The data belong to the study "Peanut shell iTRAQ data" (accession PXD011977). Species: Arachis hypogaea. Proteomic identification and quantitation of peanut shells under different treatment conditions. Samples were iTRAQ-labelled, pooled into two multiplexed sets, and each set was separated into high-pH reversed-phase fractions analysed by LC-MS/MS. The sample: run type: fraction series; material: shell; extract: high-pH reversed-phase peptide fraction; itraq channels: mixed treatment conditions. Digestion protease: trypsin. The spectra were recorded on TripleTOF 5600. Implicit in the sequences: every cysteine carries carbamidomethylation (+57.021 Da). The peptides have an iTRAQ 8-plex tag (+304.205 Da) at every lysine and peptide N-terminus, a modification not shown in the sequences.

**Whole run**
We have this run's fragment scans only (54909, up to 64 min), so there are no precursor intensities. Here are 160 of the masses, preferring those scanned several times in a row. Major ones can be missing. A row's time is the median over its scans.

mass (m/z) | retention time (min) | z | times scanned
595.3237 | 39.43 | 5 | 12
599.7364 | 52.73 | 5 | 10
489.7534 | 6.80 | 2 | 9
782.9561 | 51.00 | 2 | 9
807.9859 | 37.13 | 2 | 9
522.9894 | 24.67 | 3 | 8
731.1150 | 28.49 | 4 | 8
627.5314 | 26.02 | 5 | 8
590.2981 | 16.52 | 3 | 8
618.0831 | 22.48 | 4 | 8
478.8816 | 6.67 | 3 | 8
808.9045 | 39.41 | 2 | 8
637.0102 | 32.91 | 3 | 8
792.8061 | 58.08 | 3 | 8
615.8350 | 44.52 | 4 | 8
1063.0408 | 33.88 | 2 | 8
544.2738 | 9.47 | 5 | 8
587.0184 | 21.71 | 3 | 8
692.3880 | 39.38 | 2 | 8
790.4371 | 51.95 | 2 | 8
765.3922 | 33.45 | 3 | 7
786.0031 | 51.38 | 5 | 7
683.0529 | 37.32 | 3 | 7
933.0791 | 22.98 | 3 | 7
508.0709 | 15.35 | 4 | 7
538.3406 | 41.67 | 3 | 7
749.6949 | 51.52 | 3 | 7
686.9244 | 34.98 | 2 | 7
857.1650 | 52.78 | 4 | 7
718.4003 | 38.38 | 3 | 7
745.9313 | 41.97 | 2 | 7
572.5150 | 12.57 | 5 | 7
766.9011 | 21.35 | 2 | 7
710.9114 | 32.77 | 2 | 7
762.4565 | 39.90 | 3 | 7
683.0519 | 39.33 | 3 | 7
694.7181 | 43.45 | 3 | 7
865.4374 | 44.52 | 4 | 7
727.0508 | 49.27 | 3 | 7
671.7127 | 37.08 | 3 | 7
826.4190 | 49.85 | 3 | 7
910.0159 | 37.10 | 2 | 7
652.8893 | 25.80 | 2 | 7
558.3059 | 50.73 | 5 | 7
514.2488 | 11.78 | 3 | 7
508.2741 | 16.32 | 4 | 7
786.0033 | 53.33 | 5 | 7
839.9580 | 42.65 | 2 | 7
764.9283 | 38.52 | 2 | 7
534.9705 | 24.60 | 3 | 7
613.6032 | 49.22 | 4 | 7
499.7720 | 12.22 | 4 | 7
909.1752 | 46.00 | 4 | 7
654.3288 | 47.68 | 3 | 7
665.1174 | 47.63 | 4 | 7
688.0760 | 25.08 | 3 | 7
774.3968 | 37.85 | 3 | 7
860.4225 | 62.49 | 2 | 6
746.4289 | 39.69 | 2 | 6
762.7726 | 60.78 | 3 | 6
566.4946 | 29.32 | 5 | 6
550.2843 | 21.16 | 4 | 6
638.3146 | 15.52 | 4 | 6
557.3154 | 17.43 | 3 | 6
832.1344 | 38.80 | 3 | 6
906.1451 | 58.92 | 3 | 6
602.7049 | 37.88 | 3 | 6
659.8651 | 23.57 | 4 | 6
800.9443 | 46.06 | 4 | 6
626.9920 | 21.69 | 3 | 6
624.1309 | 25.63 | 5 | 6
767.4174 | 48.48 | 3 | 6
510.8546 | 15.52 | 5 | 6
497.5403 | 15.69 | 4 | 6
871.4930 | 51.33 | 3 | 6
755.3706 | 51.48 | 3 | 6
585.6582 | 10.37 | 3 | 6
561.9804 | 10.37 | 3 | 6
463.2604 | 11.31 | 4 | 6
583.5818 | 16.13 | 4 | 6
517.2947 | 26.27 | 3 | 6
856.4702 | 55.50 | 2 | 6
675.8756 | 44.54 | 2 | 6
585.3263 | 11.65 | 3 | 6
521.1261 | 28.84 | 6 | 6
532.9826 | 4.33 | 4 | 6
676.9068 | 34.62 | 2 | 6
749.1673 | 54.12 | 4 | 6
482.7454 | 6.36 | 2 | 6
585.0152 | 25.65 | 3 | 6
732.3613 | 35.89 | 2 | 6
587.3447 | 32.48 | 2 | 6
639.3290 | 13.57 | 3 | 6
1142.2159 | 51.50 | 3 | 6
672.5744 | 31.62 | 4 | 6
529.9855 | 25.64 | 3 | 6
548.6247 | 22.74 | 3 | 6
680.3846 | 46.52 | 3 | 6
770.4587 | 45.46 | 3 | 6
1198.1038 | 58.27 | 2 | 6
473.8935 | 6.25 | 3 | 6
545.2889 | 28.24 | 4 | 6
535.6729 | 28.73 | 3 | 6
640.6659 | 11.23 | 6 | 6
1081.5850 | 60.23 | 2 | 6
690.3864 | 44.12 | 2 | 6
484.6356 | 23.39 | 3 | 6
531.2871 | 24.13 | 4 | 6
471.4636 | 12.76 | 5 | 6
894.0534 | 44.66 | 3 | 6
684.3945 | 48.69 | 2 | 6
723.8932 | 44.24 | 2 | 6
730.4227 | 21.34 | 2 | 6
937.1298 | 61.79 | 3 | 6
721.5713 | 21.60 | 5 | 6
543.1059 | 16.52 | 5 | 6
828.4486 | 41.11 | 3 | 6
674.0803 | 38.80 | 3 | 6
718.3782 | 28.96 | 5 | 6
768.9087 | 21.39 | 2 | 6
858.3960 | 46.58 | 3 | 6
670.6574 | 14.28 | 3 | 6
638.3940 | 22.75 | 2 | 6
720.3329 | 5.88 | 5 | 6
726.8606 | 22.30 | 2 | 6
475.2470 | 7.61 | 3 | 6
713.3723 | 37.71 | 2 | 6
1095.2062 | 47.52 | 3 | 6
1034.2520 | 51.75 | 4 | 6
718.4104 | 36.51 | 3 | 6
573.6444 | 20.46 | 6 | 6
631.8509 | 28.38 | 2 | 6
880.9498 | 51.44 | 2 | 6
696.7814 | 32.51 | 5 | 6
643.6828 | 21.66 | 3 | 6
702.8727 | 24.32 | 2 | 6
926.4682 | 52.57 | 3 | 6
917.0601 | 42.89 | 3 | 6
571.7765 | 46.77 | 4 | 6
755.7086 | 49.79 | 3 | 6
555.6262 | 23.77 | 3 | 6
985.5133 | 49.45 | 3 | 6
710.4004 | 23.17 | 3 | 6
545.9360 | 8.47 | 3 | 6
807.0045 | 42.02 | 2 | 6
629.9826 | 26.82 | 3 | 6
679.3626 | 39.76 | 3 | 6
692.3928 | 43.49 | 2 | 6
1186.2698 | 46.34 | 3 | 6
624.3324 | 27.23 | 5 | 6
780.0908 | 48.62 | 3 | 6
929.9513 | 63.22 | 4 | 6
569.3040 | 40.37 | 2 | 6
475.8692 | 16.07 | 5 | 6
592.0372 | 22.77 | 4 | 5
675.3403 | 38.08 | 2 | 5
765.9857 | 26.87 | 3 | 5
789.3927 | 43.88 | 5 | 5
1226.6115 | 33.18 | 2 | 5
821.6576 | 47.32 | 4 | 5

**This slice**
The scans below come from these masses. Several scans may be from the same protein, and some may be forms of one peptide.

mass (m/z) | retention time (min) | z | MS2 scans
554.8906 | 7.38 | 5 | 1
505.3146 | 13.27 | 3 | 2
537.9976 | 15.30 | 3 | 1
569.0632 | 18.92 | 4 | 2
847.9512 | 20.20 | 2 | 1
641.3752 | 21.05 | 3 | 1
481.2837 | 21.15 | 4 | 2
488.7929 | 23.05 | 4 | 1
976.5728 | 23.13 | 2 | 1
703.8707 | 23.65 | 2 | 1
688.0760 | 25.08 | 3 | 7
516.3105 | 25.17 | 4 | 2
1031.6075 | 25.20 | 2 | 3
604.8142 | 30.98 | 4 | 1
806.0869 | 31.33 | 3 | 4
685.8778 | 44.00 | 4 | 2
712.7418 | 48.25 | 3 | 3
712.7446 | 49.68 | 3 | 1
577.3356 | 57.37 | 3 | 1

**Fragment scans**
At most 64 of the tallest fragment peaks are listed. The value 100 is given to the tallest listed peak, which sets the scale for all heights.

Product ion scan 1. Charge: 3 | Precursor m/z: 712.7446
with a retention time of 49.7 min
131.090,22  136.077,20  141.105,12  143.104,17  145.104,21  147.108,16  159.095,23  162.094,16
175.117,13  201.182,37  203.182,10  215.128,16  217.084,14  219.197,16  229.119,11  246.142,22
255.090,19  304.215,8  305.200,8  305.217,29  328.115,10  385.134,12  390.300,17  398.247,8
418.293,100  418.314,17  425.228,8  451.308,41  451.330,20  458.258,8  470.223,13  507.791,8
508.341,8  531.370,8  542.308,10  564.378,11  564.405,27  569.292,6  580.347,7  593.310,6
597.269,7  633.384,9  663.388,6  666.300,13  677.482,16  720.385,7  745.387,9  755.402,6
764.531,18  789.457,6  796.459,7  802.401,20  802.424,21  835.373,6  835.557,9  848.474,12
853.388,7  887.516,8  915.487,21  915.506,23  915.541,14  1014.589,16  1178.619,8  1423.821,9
Annotated peaks:
y_2 +LK	564.405
y_3 +L	677.482
y_4 +S	764.531
y_5 +A	835.557
b_1 +I	418.293
b_5	802.424
b_6 +L	915.506
b_7 +V	1014.589
a_1	390.300
a_6	887.516
internal PDN(deam)	328.115
internal PDN(deam)G	385.134
Proposed peptide: IPDN(deam)GLVSEAASLLK (95%)

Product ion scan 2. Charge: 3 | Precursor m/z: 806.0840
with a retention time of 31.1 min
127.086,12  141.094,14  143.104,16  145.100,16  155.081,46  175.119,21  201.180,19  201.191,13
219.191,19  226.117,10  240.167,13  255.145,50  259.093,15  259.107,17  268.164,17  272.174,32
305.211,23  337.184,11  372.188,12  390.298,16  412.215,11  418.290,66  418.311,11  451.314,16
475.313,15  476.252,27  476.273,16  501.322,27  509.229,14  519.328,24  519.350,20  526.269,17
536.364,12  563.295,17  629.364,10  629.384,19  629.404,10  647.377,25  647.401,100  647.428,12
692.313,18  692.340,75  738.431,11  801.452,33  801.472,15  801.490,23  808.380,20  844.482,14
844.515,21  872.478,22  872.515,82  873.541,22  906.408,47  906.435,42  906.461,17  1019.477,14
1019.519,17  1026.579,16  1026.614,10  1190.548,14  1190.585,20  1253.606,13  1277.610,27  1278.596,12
Annotated peaks:
y_1 +R	175.119
y_2 +P	272.174
y_4 +GF	476.252
y_6 +SE	692.340
y_8 +VD	906.435
y_9 +L	1019.519
y_11 +GN	1190.585
y_12 +S	1277.610
b_1 +L	418.290
b_2 +T	519.350
b_3 +Q	647.401
b_5 +PG	801.472
b_6 +A	872.515
b_8 +PG	1026.579
y_2-NH3	255.145
b_3-H2O	629.384
a_1	390.298
a_6	844.515
internal PG-CO	127.086
internal PG	155.081
internal PGL	268.164
internal LSGN	372.188
intact tag	305.211
Proposed peptide: LTQPGAPGLSGNLVDSEGFPR (98%)

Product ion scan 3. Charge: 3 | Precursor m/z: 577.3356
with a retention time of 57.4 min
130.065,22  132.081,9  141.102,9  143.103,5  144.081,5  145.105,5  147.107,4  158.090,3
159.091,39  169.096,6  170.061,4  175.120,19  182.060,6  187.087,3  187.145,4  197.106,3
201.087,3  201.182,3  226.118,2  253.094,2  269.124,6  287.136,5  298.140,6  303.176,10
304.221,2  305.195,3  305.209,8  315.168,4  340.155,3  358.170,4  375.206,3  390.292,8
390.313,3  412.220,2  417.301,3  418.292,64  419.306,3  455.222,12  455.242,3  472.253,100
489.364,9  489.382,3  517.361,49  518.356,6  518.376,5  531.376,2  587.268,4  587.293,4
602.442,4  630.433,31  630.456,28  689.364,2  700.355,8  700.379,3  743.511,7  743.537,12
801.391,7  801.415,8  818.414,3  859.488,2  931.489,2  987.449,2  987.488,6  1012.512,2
Annotated peaks:
y_1 +R	175.120
y_3 +AE	375.206
y_4 +P	472.253
y_5 +D	587.268
y_6 +L	700.355
y_7 +T	801.415
y_8 +W	987.488
b_1 +L	418.292
b_2 +V	517.361
b_3 +L	630.456
b_4 +L	743.537
y_1-NH3	158.090
y_2-NH3	287.136
y_3-NH3	358.170
y_4-NH3	455.222
a_2	489.364
internal PA-CO	141.102
internal PA	169.096
internal AE	201.087
internal PAE	298.140
immonium W	159.091
Proposed peptide: LVLLWTLDPAER (99%)

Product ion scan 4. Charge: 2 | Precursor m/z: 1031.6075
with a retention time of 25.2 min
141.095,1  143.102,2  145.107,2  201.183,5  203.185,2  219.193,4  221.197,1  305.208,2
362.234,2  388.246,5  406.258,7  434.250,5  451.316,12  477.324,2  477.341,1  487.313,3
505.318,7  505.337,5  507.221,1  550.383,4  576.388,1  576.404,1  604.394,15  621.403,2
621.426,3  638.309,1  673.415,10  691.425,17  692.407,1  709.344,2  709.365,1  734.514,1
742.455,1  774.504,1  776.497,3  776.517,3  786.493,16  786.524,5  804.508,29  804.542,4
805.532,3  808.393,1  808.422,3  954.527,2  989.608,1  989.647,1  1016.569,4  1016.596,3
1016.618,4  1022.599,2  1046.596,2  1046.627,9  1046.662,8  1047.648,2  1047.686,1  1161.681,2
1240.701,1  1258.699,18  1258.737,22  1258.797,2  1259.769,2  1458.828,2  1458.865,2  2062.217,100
Annotated peaks:
y_1 +K	451.316
y_2 +V	550.383
y_3 +A	621.426
y_4 +L	734.514
y_5 +A	805.532
y_7 +PS	989.647
y_8 +G	1046.662
y_9 +N(deam)	1161.681
y_10 +P	1258.737
y_12 +SI	1458.865
b_1 +T	406.258
b_2 +V	505.337
b_3 +V	604.394
b_4 +S	691.425
b_5 +I	804.508
b_7 +PN(deam)	1016.596
y_10-H2O	1240.701
b_2-H2O	487.313
b_4-H2O	673.415
b_5-H2O	786.493
a_2	477.341
a_3	576.404
a_5	776.517
precursor-H2O 2+	1022.599
Proposed peptide: TVVSIPN(deam)GPSALAVK (99%)

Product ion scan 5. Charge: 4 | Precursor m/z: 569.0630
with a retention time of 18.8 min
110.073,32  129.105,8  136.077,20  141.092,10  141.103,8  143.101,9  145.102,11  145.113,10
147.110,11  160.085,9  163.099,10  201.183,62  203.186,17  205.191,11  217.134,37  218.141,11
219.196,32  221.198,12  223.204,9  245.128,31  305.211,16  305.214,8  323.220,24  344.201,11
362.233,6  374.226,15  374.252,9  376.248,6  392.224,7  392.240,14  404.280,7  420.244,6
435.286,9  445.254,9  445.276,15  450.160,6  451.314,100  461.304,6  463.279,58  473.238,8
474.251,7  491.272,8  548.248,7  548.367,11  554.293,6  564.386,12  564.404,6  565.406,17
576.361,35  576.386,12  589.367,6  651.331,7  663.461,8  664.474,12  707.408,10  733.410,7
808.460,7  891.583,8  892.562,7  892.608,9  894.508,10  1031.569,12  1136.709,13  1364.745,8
Annotated peaks:
y_1 +K	451.314
y_2 +I	564.404
y_5 +DNT	894.508
y_6 +H	1031.569
y_9 +AYV	1364.745
y_10 2+ +T	733.410
b_1 +S	392.240
b_2 +A	463.279
b_3 +L	576.361
b_4 +M	707.408
b_5 +T	808.460
b_2-H2O	445.276
a_2	435.286
a_3	548.367
immonium H	110.073
immonium Y	136.077
intact tag	305.211
Proposed peptide: SALMTTAYVHDNTIK (99%)

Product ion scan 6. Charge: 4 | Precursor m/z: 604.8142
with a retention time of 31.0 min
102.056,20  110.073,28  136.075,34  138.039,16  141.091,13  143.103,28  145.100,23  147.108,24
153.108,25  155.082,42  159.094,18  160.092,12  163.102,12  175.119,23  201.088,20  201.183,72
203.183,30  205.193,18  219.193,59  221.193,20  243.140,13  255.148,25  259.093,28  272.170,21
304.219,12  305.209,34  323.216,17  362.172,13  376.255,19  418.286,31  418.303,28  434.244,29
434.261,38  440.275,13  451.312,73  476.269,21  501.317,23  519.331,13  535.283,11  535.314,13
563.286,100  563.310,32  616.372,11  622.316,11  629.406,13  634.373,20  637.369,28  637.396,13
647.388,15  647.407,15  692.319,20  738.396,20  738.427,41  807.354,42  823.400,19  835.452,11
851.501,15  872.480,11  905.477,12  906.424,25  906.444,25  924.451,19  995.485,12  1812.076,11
The same neutral mass as scan 2, in a different charge state and at about the same time. The peaks in common include scan 2's b_3, y_1, y_2 and y_8.
Annotated peaks:
y_1 +R	175.119
y_2 +P	272.170
y_4 +GF	476.269
y_7 +DSE	807.354
y_8 +V	906.424
b_1 +L	418.303
b_3 +TQ	647.407
y_2-NH3	255.148
immonium E	102.056
Proposed peptide: LTQPGAPGLSGNLVDSEGFPR (90%)

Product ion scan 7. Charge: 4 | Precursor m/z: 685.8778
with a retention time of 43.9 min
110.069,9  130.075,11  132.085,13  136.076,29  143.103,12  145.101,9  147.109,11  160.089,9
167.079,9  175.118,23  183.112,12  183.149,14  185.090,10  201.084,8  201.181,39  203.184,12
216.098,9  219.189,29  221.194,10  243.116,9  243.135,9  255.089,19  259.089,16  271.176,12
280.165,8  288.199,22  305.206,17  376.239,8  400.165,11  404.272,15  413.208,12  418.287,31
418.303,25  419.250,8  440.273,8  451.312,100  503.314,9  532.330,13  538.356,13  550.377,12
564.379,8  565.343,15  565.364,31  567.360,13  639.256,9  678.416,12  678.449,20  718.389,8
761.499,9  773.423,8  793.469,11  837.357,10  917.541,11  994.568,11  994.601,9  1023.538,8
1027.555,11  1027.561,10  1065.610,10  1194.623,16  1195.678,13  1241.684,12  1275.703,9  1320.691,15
Annotated peaks:
y_1 +K	451.312
y_2 +V	550.377
y_4 +EN	793.469
y_6 +DD	1023.538
y_9 +PSL	1320.691
b_1 +L	418.303
b_2 +F	565.364
b_3 +I	678.449
b_6 +TSQ	994.601
b_7 +A	1065.610
b_4-H2O	761.499
Proposed peptide: LFITSQAEIIPSLDDENVK (99%)

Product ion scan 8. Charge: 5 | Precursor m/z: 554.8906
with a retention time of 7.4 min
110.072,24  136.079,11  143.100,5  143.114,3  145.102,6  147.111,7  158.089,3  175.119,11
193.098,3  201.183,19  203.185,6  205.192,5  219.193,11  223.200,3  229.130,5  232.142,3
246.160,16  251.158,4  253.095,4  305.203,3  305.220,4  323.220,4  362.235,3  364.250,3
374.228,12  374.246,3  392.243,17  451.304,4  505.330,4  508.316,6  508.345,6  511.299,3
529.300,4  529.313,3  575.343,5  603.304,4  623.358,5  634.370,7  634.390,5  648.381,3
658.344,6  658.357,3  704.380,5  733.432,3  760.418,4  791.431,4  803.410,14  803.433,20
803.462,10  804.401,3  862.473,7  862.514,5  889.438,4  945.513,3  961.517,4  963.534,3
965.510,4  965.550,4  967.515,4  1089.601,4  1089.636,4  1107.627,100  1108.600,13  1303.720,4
Annotated peaks:
y_2 +GK	508.345
y_3 +D	623.358
y_4 +H	760.418
b_1 +S	392.243
b_2 +H	529.300
b_3 +E	658.344
y_2-NH3 2+	246.160
b_2-H2O	511.299
a_1	364.250
immonium H	110.072
immonium Y	136.079
Proposed peptide: SHEVKDEGYEIDHDGK (90%)

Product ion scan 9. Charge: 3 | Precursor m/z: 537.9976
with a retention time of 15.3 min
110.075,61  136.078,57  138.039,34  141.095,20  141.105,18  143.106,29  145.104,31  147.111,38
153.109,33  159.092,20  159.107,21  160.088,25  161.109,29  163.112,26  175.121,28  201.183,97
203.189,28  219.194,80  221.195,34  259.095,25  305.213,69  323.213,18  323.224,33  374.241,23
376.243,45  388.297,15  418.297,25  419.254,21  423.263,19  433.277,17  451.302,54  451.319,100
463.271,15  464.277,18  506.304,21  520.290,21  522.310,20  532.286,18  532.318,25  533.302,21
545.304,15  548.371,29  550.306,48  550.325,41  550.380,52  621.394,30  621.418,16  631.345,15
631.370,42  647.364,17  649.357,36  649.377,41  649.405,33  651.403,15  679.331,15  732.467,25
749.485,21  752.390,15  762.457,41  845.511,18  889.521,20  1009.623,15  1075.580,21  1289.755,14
Annotated peaks:
y_1 +K	451.319
y_2 +V	550.380
y_3 +A	621.418
y_4 +Q	749.485
b_1 +A	376.243
b_2 +S	463.271
b_3 +S	550.306
b_4 +V	649.377
b_5 +L	762.457
b_4-H2O	631.370
b_6-H2O	845.511
a_3	522.310
precursor-NH3 3+	532.318
Proposed peptide: ASSVLTQAVK (99%)

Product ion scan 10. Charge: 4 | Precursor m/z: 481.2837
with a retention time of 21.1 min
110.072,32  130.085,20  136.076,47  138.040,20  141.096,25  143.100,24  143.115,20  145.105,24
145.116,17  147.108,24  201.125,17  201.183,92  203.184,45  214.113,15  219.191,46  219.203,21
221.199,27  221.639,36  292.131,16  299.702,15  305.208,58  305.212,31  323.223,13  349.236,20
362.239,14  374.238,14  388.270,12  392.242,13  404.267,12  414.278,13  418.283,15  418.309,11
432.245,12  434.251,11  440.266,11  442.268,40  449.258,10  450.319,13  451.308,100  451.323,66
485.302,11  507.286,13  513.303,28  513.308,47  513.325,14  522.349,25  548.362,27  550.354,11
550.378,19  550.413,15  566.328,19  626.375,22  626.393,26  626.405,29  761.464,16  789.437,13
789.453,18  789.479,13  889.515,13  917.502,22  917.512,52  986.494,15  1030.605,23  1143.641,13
Annotated peaks:
y_1 +K	451.323
y_2 +V	550.378
b_1 +H	442.268
b_1 2+	221.639
b_2 +A	513.308
b_3 +L	626.393
b_4 +Y	789.453
b_5 +Q	917.512
b_6 +L	1030.605
b_6-NH3 2+	507.286
a_1	414.278
a_4	761.464
a_5	889.515
immonium H	110.072
immonium Y	136.076
intact tag	305.212
Proposed peptide: HALYQLENVVK (99%)

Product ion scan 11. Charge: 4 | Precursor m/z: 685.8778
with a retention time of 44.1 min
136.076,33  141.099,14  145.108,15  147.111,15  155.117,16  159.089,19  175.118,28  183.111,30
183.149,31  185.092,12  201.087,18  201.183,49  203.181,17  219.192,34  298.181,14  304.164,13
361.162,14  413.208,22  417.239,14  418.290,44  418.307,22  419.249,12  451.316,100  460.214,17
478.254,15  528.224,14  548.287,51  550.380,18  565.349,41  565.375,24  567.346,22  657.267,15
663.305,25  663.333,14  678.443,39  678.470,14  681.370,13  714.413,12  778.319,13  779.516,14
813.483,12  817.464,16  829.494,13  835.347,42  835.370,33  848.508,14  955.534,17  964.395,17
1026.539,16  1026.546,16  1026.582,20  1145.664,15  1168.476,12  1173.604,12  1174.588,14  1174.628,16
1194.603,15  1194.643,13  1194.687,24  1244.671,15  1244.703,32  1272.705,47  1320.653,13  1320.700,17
Same precursor as scan 7 and at about the same time. Shared peaks include scan 7's b_2, b_3, y_1, y_2 and y_9.
Annotated peaks:
y_1 +K	451.316
y_2 +V	550.380
y_9	1320.700
b_1 +L	418.290
b_2 +F	565.375
b_3 +I	678.443
b_8	1194.687
b_5-H2O	848.508
precursor-H2O 4+	681.370
Proposed peptide: LFITSQAEIIPSLDDENVK (90%)

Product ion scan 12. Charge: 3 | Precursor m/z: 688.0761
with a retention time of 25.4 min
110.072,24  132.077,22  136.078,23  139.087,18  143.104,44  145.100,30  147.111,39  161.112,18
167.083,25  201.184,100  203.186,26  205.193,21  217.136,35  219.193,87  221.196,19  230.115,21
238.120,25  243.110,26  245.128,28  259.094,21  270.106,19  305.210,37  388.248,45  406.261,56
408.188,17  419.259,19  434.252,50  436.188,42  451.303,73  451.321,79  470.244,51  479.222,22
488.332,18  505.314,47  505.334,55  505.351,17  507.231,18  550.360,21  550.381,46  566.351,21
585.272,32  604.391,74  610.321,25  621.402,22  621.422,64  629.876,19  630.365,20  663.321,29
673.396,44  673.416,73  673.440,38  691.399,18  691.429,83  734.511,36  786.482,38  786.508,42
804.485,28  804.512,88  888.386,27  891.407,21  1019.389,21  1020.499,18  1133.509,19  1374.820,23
Same neutral mass as scan 4, in a different charge state and at about the same time. Shared peaks include that scan's b_2, b_3, b_4, b_5, y_1, y_2, y_3 and y_4.
Annotated peaks:
y_1 +K	451.321
y_2 +V	550.381
y_3 +A	621.422
y_4 +L	734.511
y_10 2+	629.876
b_1 +T	406.261
b_2 +V	505.334
b_3 +V	604.391
b_4 +S	691.429
b_5 +I	804.512
b_4-H2O	673.416
b_5-H2O	786.508
Proposed peptide: TVVSIPN(deam)GPSALAVK (90%)

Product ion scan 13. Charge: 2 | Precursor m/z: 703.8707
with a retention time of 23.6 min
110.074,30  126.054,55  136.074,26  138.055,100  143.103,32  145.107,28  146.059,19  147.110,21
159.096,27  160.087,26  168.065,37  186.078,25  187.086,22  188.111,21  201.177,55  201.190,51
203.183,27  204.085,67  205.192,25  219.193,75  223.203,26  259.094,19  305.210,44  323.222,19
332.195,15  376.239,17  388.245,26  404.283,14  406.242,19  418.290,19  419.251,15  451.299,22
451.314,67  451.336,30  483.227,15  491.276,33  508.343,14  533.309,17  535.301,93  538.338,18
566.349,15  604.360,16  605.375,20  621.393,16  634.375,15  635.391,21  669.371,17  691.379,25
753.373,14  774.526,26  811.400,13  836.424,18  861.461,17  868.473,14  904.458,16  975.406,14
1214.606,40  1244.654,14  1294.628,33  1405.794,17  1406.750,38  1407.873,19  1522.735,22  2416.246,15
Annotated peaks: nothing assigned
Proposed peptide: no reliable match

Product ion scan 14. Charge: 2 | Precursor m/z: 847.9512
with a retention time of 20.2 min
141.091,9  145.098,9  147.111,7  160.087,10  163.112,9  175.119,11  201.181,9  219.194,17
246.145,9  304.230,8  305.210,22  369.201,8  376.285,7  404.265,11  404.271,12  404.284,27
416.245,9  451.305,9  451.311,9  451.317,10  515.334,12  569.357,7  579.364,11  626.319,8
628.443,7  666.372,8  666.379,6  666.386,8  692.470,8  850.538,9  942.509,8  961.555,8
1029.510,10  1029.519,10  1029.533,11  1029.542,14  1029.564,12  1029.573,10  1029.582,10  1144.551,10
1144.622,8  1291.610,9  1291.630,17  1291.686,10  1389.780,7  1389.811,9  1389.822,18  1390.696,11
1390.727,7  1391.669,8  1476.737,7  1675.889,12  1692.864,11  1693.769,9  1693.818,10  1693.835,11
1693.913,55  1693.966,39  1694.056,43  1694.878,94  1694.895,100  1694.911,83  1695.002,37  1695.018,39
Annotated peaks:
y_1 +R	175.119
y_8	942.509
y_9 +S	1029.542
y_10 +N(deam)	1144.551
y_11 +F	1291.630
b_1 +V	404.284
b_3 +FN(deam)	666.379
b_10-NH3	1390.696
a_1	376.285
precursor	1694.911
intact tag	305.210
Proposed peptide: VFN(deam)SGNQLNQIR (70%) / something else (30%)

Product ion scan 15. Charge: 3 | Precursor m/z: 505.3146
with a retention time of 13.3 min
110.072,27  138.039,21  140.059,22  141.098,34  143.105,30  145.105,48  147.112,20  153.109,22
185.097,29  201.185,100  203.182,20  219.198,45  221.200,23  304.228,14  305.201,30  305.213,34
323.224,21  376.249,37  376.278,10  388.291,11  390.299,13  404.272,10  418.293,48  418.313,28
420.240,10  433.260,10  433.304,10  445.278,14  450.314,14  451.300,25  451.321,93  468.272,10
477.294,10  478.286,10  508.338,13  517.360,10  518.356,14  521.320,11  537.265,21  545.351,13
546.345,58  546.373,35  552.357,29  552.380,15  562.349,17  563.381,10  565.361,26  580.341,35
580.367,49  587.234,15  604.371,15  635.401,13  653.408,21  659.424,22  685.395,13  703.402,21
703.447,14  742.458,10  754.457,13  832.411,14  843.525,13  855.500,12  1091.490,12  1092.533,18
Annotated peaks:
y_1 +K	451.321
y_2 +T	552.357
y_3 +T	653.408
y_4 +T	754.457
y_5 +T	855.500
b_1 +L	418.293
b_2 +Q	546.345
b_3 +L	659.424
y_1-H2O	433.304
y_3-H2O	635.401
b_4-H2O	742.458
b_5-H2O	843.525
a_1	390.299
a_2	518.356
Proposed peptide: LQLTTTTK (98%)

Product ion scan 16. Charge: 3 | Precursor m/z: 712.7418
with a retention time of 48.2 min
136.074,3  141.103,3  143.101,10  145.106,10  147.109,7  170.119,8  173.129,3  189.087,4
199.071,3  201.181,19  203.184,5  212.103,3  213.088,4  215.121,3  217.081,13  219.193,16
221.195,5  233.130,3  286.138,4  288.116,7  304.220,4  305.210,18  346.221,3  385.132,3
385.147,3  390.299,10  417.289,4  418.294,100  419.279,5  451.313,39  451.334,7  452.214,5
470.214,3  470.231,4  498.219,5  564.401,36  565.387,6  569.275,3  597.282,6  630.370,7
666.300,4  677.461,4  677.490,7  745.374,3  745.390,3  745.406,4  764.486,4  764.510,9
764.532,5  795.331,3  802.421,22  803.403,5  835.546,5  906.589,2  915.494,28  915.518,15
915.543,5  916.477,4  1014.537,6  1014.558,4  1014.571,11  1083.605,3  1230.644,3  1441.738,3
Same precursor as scan 1. Shared peaks include scan 1's b_1, b_5, b_6, b_7, y_2, y_3 and y_5.
Annotated peaks:
y_1 +K	451.313
y_2 +L	564.401
y_3 +L	677.490
y_4 +S	764.510
y_5 +A	835.546
y_6 +A	906.589
b_1 +I	418.294
b_3 +PD	630.370
b_4 +N(deam)	745.406
b_5 +G	802.421
b_6 +L	915.518
b_7 +V	1014.571
b_9 +SE	1230.644
b_8-H2O	1083.605
b_12-H2O	1441.738
a_1	390.299
internal SE-CO	189.087
internal SE-H2O	199.071
internal SE	217.081
internal N(deam)GL	286.138
internal SEA	288.116
internal PDN(deam)G	385.132
internal PDN(deam)GL	498.219
internal PDN(deam)GLV	597.282
intact tag	305.210
Proposed peptide: IPDN(deam)GLVSEAASLLK (99%)

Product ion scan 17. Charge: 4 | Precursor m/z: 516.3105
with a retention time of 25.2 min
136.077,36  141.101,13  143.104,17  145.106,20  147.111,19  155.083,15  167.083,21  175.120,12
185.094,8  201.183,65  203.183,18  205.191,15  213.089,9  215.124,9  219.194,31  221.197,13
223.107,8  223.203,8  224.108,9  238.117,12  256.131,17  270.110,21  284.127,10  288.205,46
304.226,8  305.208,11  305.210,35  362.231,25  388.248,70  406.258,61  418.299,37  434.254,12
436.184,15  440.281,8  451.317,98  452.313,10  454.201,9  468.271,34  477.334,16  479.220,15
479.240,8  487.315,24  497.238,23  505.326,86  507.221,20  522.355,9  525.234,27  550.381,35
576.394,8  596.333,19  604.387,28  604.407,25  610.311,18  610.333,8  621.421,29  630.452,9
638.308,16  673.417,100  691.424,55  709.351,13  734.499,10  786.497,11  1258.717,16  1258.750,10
The same neutral mass as scan 12, in a different charge state and at about the same time. Shared peaks include scan 12's b_1, b_2, b_4, y_1, y_2, y_3 and y_4.
Annotated peaks:
y_1 +K	451.317
y_2 +V	550.381
y_3 +A	621.421
y_4 +L	734.499
y_10	1258.717
b_1 +T	406.258
b_2 +V	505.326
b_3 +V	604.407
b_4 +S	691.424
b_2-H2O	487.315
b_4-H2O	673.417
b_5-H2O	786.497
a_2	477.334
a_3	576.394
intact tag	305.210
Proposed peptide: TVVSIPN(deam)GPSALAVK (80%) / TVVSIPNGPSALAVK via the M+1 peak (10%)
Either deamidation, or the instrument picked a heavier isotope.

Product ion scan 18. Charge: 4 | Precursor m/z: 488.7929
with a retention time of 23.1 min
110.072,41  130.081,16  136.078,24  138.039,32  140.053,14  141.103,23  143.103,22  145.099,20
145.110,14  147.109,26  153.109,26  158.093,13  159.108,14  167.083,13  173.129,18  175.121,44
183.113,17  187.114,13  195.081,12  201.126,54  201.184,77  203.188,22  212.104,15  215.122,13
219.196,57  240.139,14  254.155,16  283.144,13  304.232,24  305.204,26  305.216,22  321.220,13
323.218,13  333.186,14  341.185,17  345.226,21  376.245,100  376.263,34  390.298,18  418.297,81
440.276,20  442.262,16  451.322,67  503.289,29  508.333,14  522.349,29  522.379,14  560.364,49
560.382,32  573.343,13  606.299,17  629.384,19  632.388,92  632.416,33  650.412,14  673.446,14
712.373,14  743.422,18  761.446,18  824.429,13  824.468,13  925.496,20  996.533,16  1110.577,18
Annotated peaks:
y_1 +K	451.322
y_2 +A	522.349
y_3 +Q	650.412
b_1 +L	418.297
b_3 +VD	632.388
y_4-NH3	761.446
a_1	390.298
Proposed peptide: LVDIGTVTAQQAK (90%)

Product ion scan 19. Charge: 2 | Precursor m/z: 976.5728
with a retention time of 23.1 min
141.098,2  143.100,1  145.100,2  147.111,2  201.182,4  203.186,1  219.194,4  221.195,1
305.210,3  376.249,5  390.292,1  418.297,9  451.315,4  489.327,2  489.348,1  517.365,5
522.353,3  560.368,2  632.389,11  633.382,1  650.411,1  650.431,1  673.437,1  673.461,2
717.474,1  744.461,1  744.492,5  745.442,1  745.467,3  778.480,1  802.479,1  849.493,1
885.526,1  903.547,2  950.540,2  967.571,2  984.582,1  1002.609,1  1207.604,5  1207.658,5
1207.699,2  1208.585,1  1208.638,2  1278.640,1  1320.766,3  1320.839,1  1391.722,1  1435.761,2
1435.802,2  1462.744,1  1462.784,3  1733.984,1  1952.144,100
The same neutral mass as scan 18, in a different charge state and at about the same time. The peaks in common include scan 18's b_1, b_3, y_1, y_2 and y_3.
Annotated peaks:
y_1 +K	451.315
y_2 +A	522.353
y_3 +Q	650.411
y_4 +Q	778.480
y_5 +A	849.493
y_6 +T	950.540
y_9 +GTV	1207.699
y_10 +I	1320.766
y_11 +D	1435.802
b_1 +L	418.297
b_2 +V	517.365
b_3 +D	632.389
b_4 +I	745.467
b_6 +GT	903.547
b_7 +V	1002.609
y_3-NH3	633.382
b_6-H2O	885.526
a_4	717.474
precursor-H2O 2+	967.571
precursor	1952.144
intact tag	305.210
Proposed peptide: LVDIGTVTAQQAK (99%)

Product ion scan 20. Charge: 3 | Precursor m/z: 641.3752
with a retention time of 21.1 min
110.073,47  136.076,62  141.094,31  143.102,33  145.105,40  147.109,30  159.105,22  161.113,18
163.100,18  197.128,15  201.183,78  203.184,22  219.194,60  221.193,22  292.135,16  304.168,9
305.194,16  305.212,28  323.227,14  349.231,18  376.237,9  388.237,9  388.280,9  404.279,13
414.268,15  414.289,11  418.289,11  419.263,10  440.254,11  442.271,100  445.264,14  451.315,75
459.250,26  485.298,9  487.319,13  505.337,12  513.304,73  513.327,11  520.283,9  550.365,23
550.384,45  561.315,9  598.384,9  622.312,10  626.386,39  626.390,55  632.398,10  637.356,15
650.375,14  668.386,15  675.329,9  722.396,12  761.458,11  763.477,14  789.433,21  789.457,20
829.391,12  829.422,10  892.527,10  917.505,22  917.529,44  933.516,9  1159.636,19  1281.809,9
Same neutral mass as scan 10, at another charge and at about the same time. The peaks in common include scan 10's b_1, b_2, b_3, b_4, b_5, y_1 and y_2.
Annotated peaks:
y_1 +K	451.315
y_2 +V	550.384
y_5 +ENV	892.527
b_1 +H	442.271
b_2 +A	513.304
b_3 +L	626.390
b_4 +Y	789.457
b_5 +Q	917.505
b_7 +LE	1159.636
b_8 2+ +N	637.356
a_4	761.458
immonium H	110.073
immonium Y	136.076
intact tag	305.212
Proposed peptide: HALYQLENVVK (99%)

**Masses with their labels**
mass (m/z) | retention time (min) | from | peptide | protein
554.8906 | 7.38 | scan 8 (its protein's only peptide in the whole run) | SHEVKDEGYEIDHDGK | Serine/threonine-protein phosphatase 5 (A0A444YEY2) (rests on one peptide)
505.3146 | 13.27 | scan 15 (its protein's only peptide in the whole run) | LQLTTTTK | non-reducing end alpha-L-arabinofuranosidase (A0A445CRN7) (rests on one peptide)
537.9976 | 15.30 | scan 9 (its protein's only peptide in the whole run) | ASSVLTQAVK | SRP54-type proteins GTP-binding domain-containing protein (A0A445D2T7) (rests on one peptide)
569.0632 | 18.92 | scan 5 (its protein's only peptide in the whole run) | SALMTTAYVHDNTIK | Subtilisin-like protease SBT1.3 (A0A444XX17) (rests on one peptide)
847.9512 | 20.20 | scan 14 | VFN(deam)SGNQLNQIR (uncertain) | 2-hydroxyacyl-CoA lyase (A0A445D4C8), if the peptide is right
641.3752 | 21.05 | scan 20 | HALYQLENVVK | isoleucine--tRNA ligase (A0A444XGX6)
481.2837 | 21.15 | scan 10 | HALYQLENVVK | isoleucine--tRNA ligase (A0A444XGX6)
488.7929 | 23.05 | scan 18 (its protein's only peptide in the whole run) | LVDIGTVTAQQAK | nad7 (rests on one peptide)
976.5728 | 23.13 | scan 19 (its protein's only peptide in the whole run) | LVDIGTVTAQQAK | nad7 (rests on one peptide)
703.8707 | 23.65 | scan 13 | unknown | -
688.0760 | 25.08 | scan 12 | TVVSIPN(deam)GPSALAVK | Fructose-bisphosphate aldolase (A0A445E365)
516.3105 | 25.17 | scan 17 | TVVSIPN(deam)GPSALAVK (uncertain) | Fructose-bisphosphate aldolase (A0A445E365)
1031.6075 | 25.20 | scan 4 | TVVSIPN(deam)GPSALAVK | Fructose-bisphosphate aldolase (A0A445E365)
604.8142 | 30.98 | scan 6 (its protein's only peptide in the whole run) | LTQPGAPGLSGNLVDSEGFPR | Nas2 N-terminal domain-containing protein (A0A445A0G2) (rests on one peptide)
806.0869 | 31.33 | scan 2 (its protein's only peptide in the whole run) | LTQPGAPGLSGNLVDSEGFPR | Nas2 N-terminal domain-containing protein (A0A445A0G2) (rests on one peptide)
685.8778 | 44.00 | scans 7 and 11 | LFITSQAEIIPSLDDENVK | isoleucine--tRNA ligase (A0A444XGX6)
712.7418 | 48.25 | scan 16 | IPDN(deam)GLVSEAASLLK | 2-hydroxyacyl-CoA lyase (A0A445D4C8)
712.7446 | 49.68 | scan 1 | IPDN(deam)GLVSEAASLLK | 2-hydroxyacyl-CoA lyase (A0A445D4C8)
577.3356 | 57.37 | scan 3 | LVLLWTLDPAER | Annexin (A0A445CG06)

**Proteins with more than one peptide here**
- Scans 7, 10, 11 and 20: 2 peptides of isoleucine--tRNA ligase (Ahy_B09g095869, A0A444XGX6). These scans cover residues 843-853 and 1032-1050 of its 1116 residues.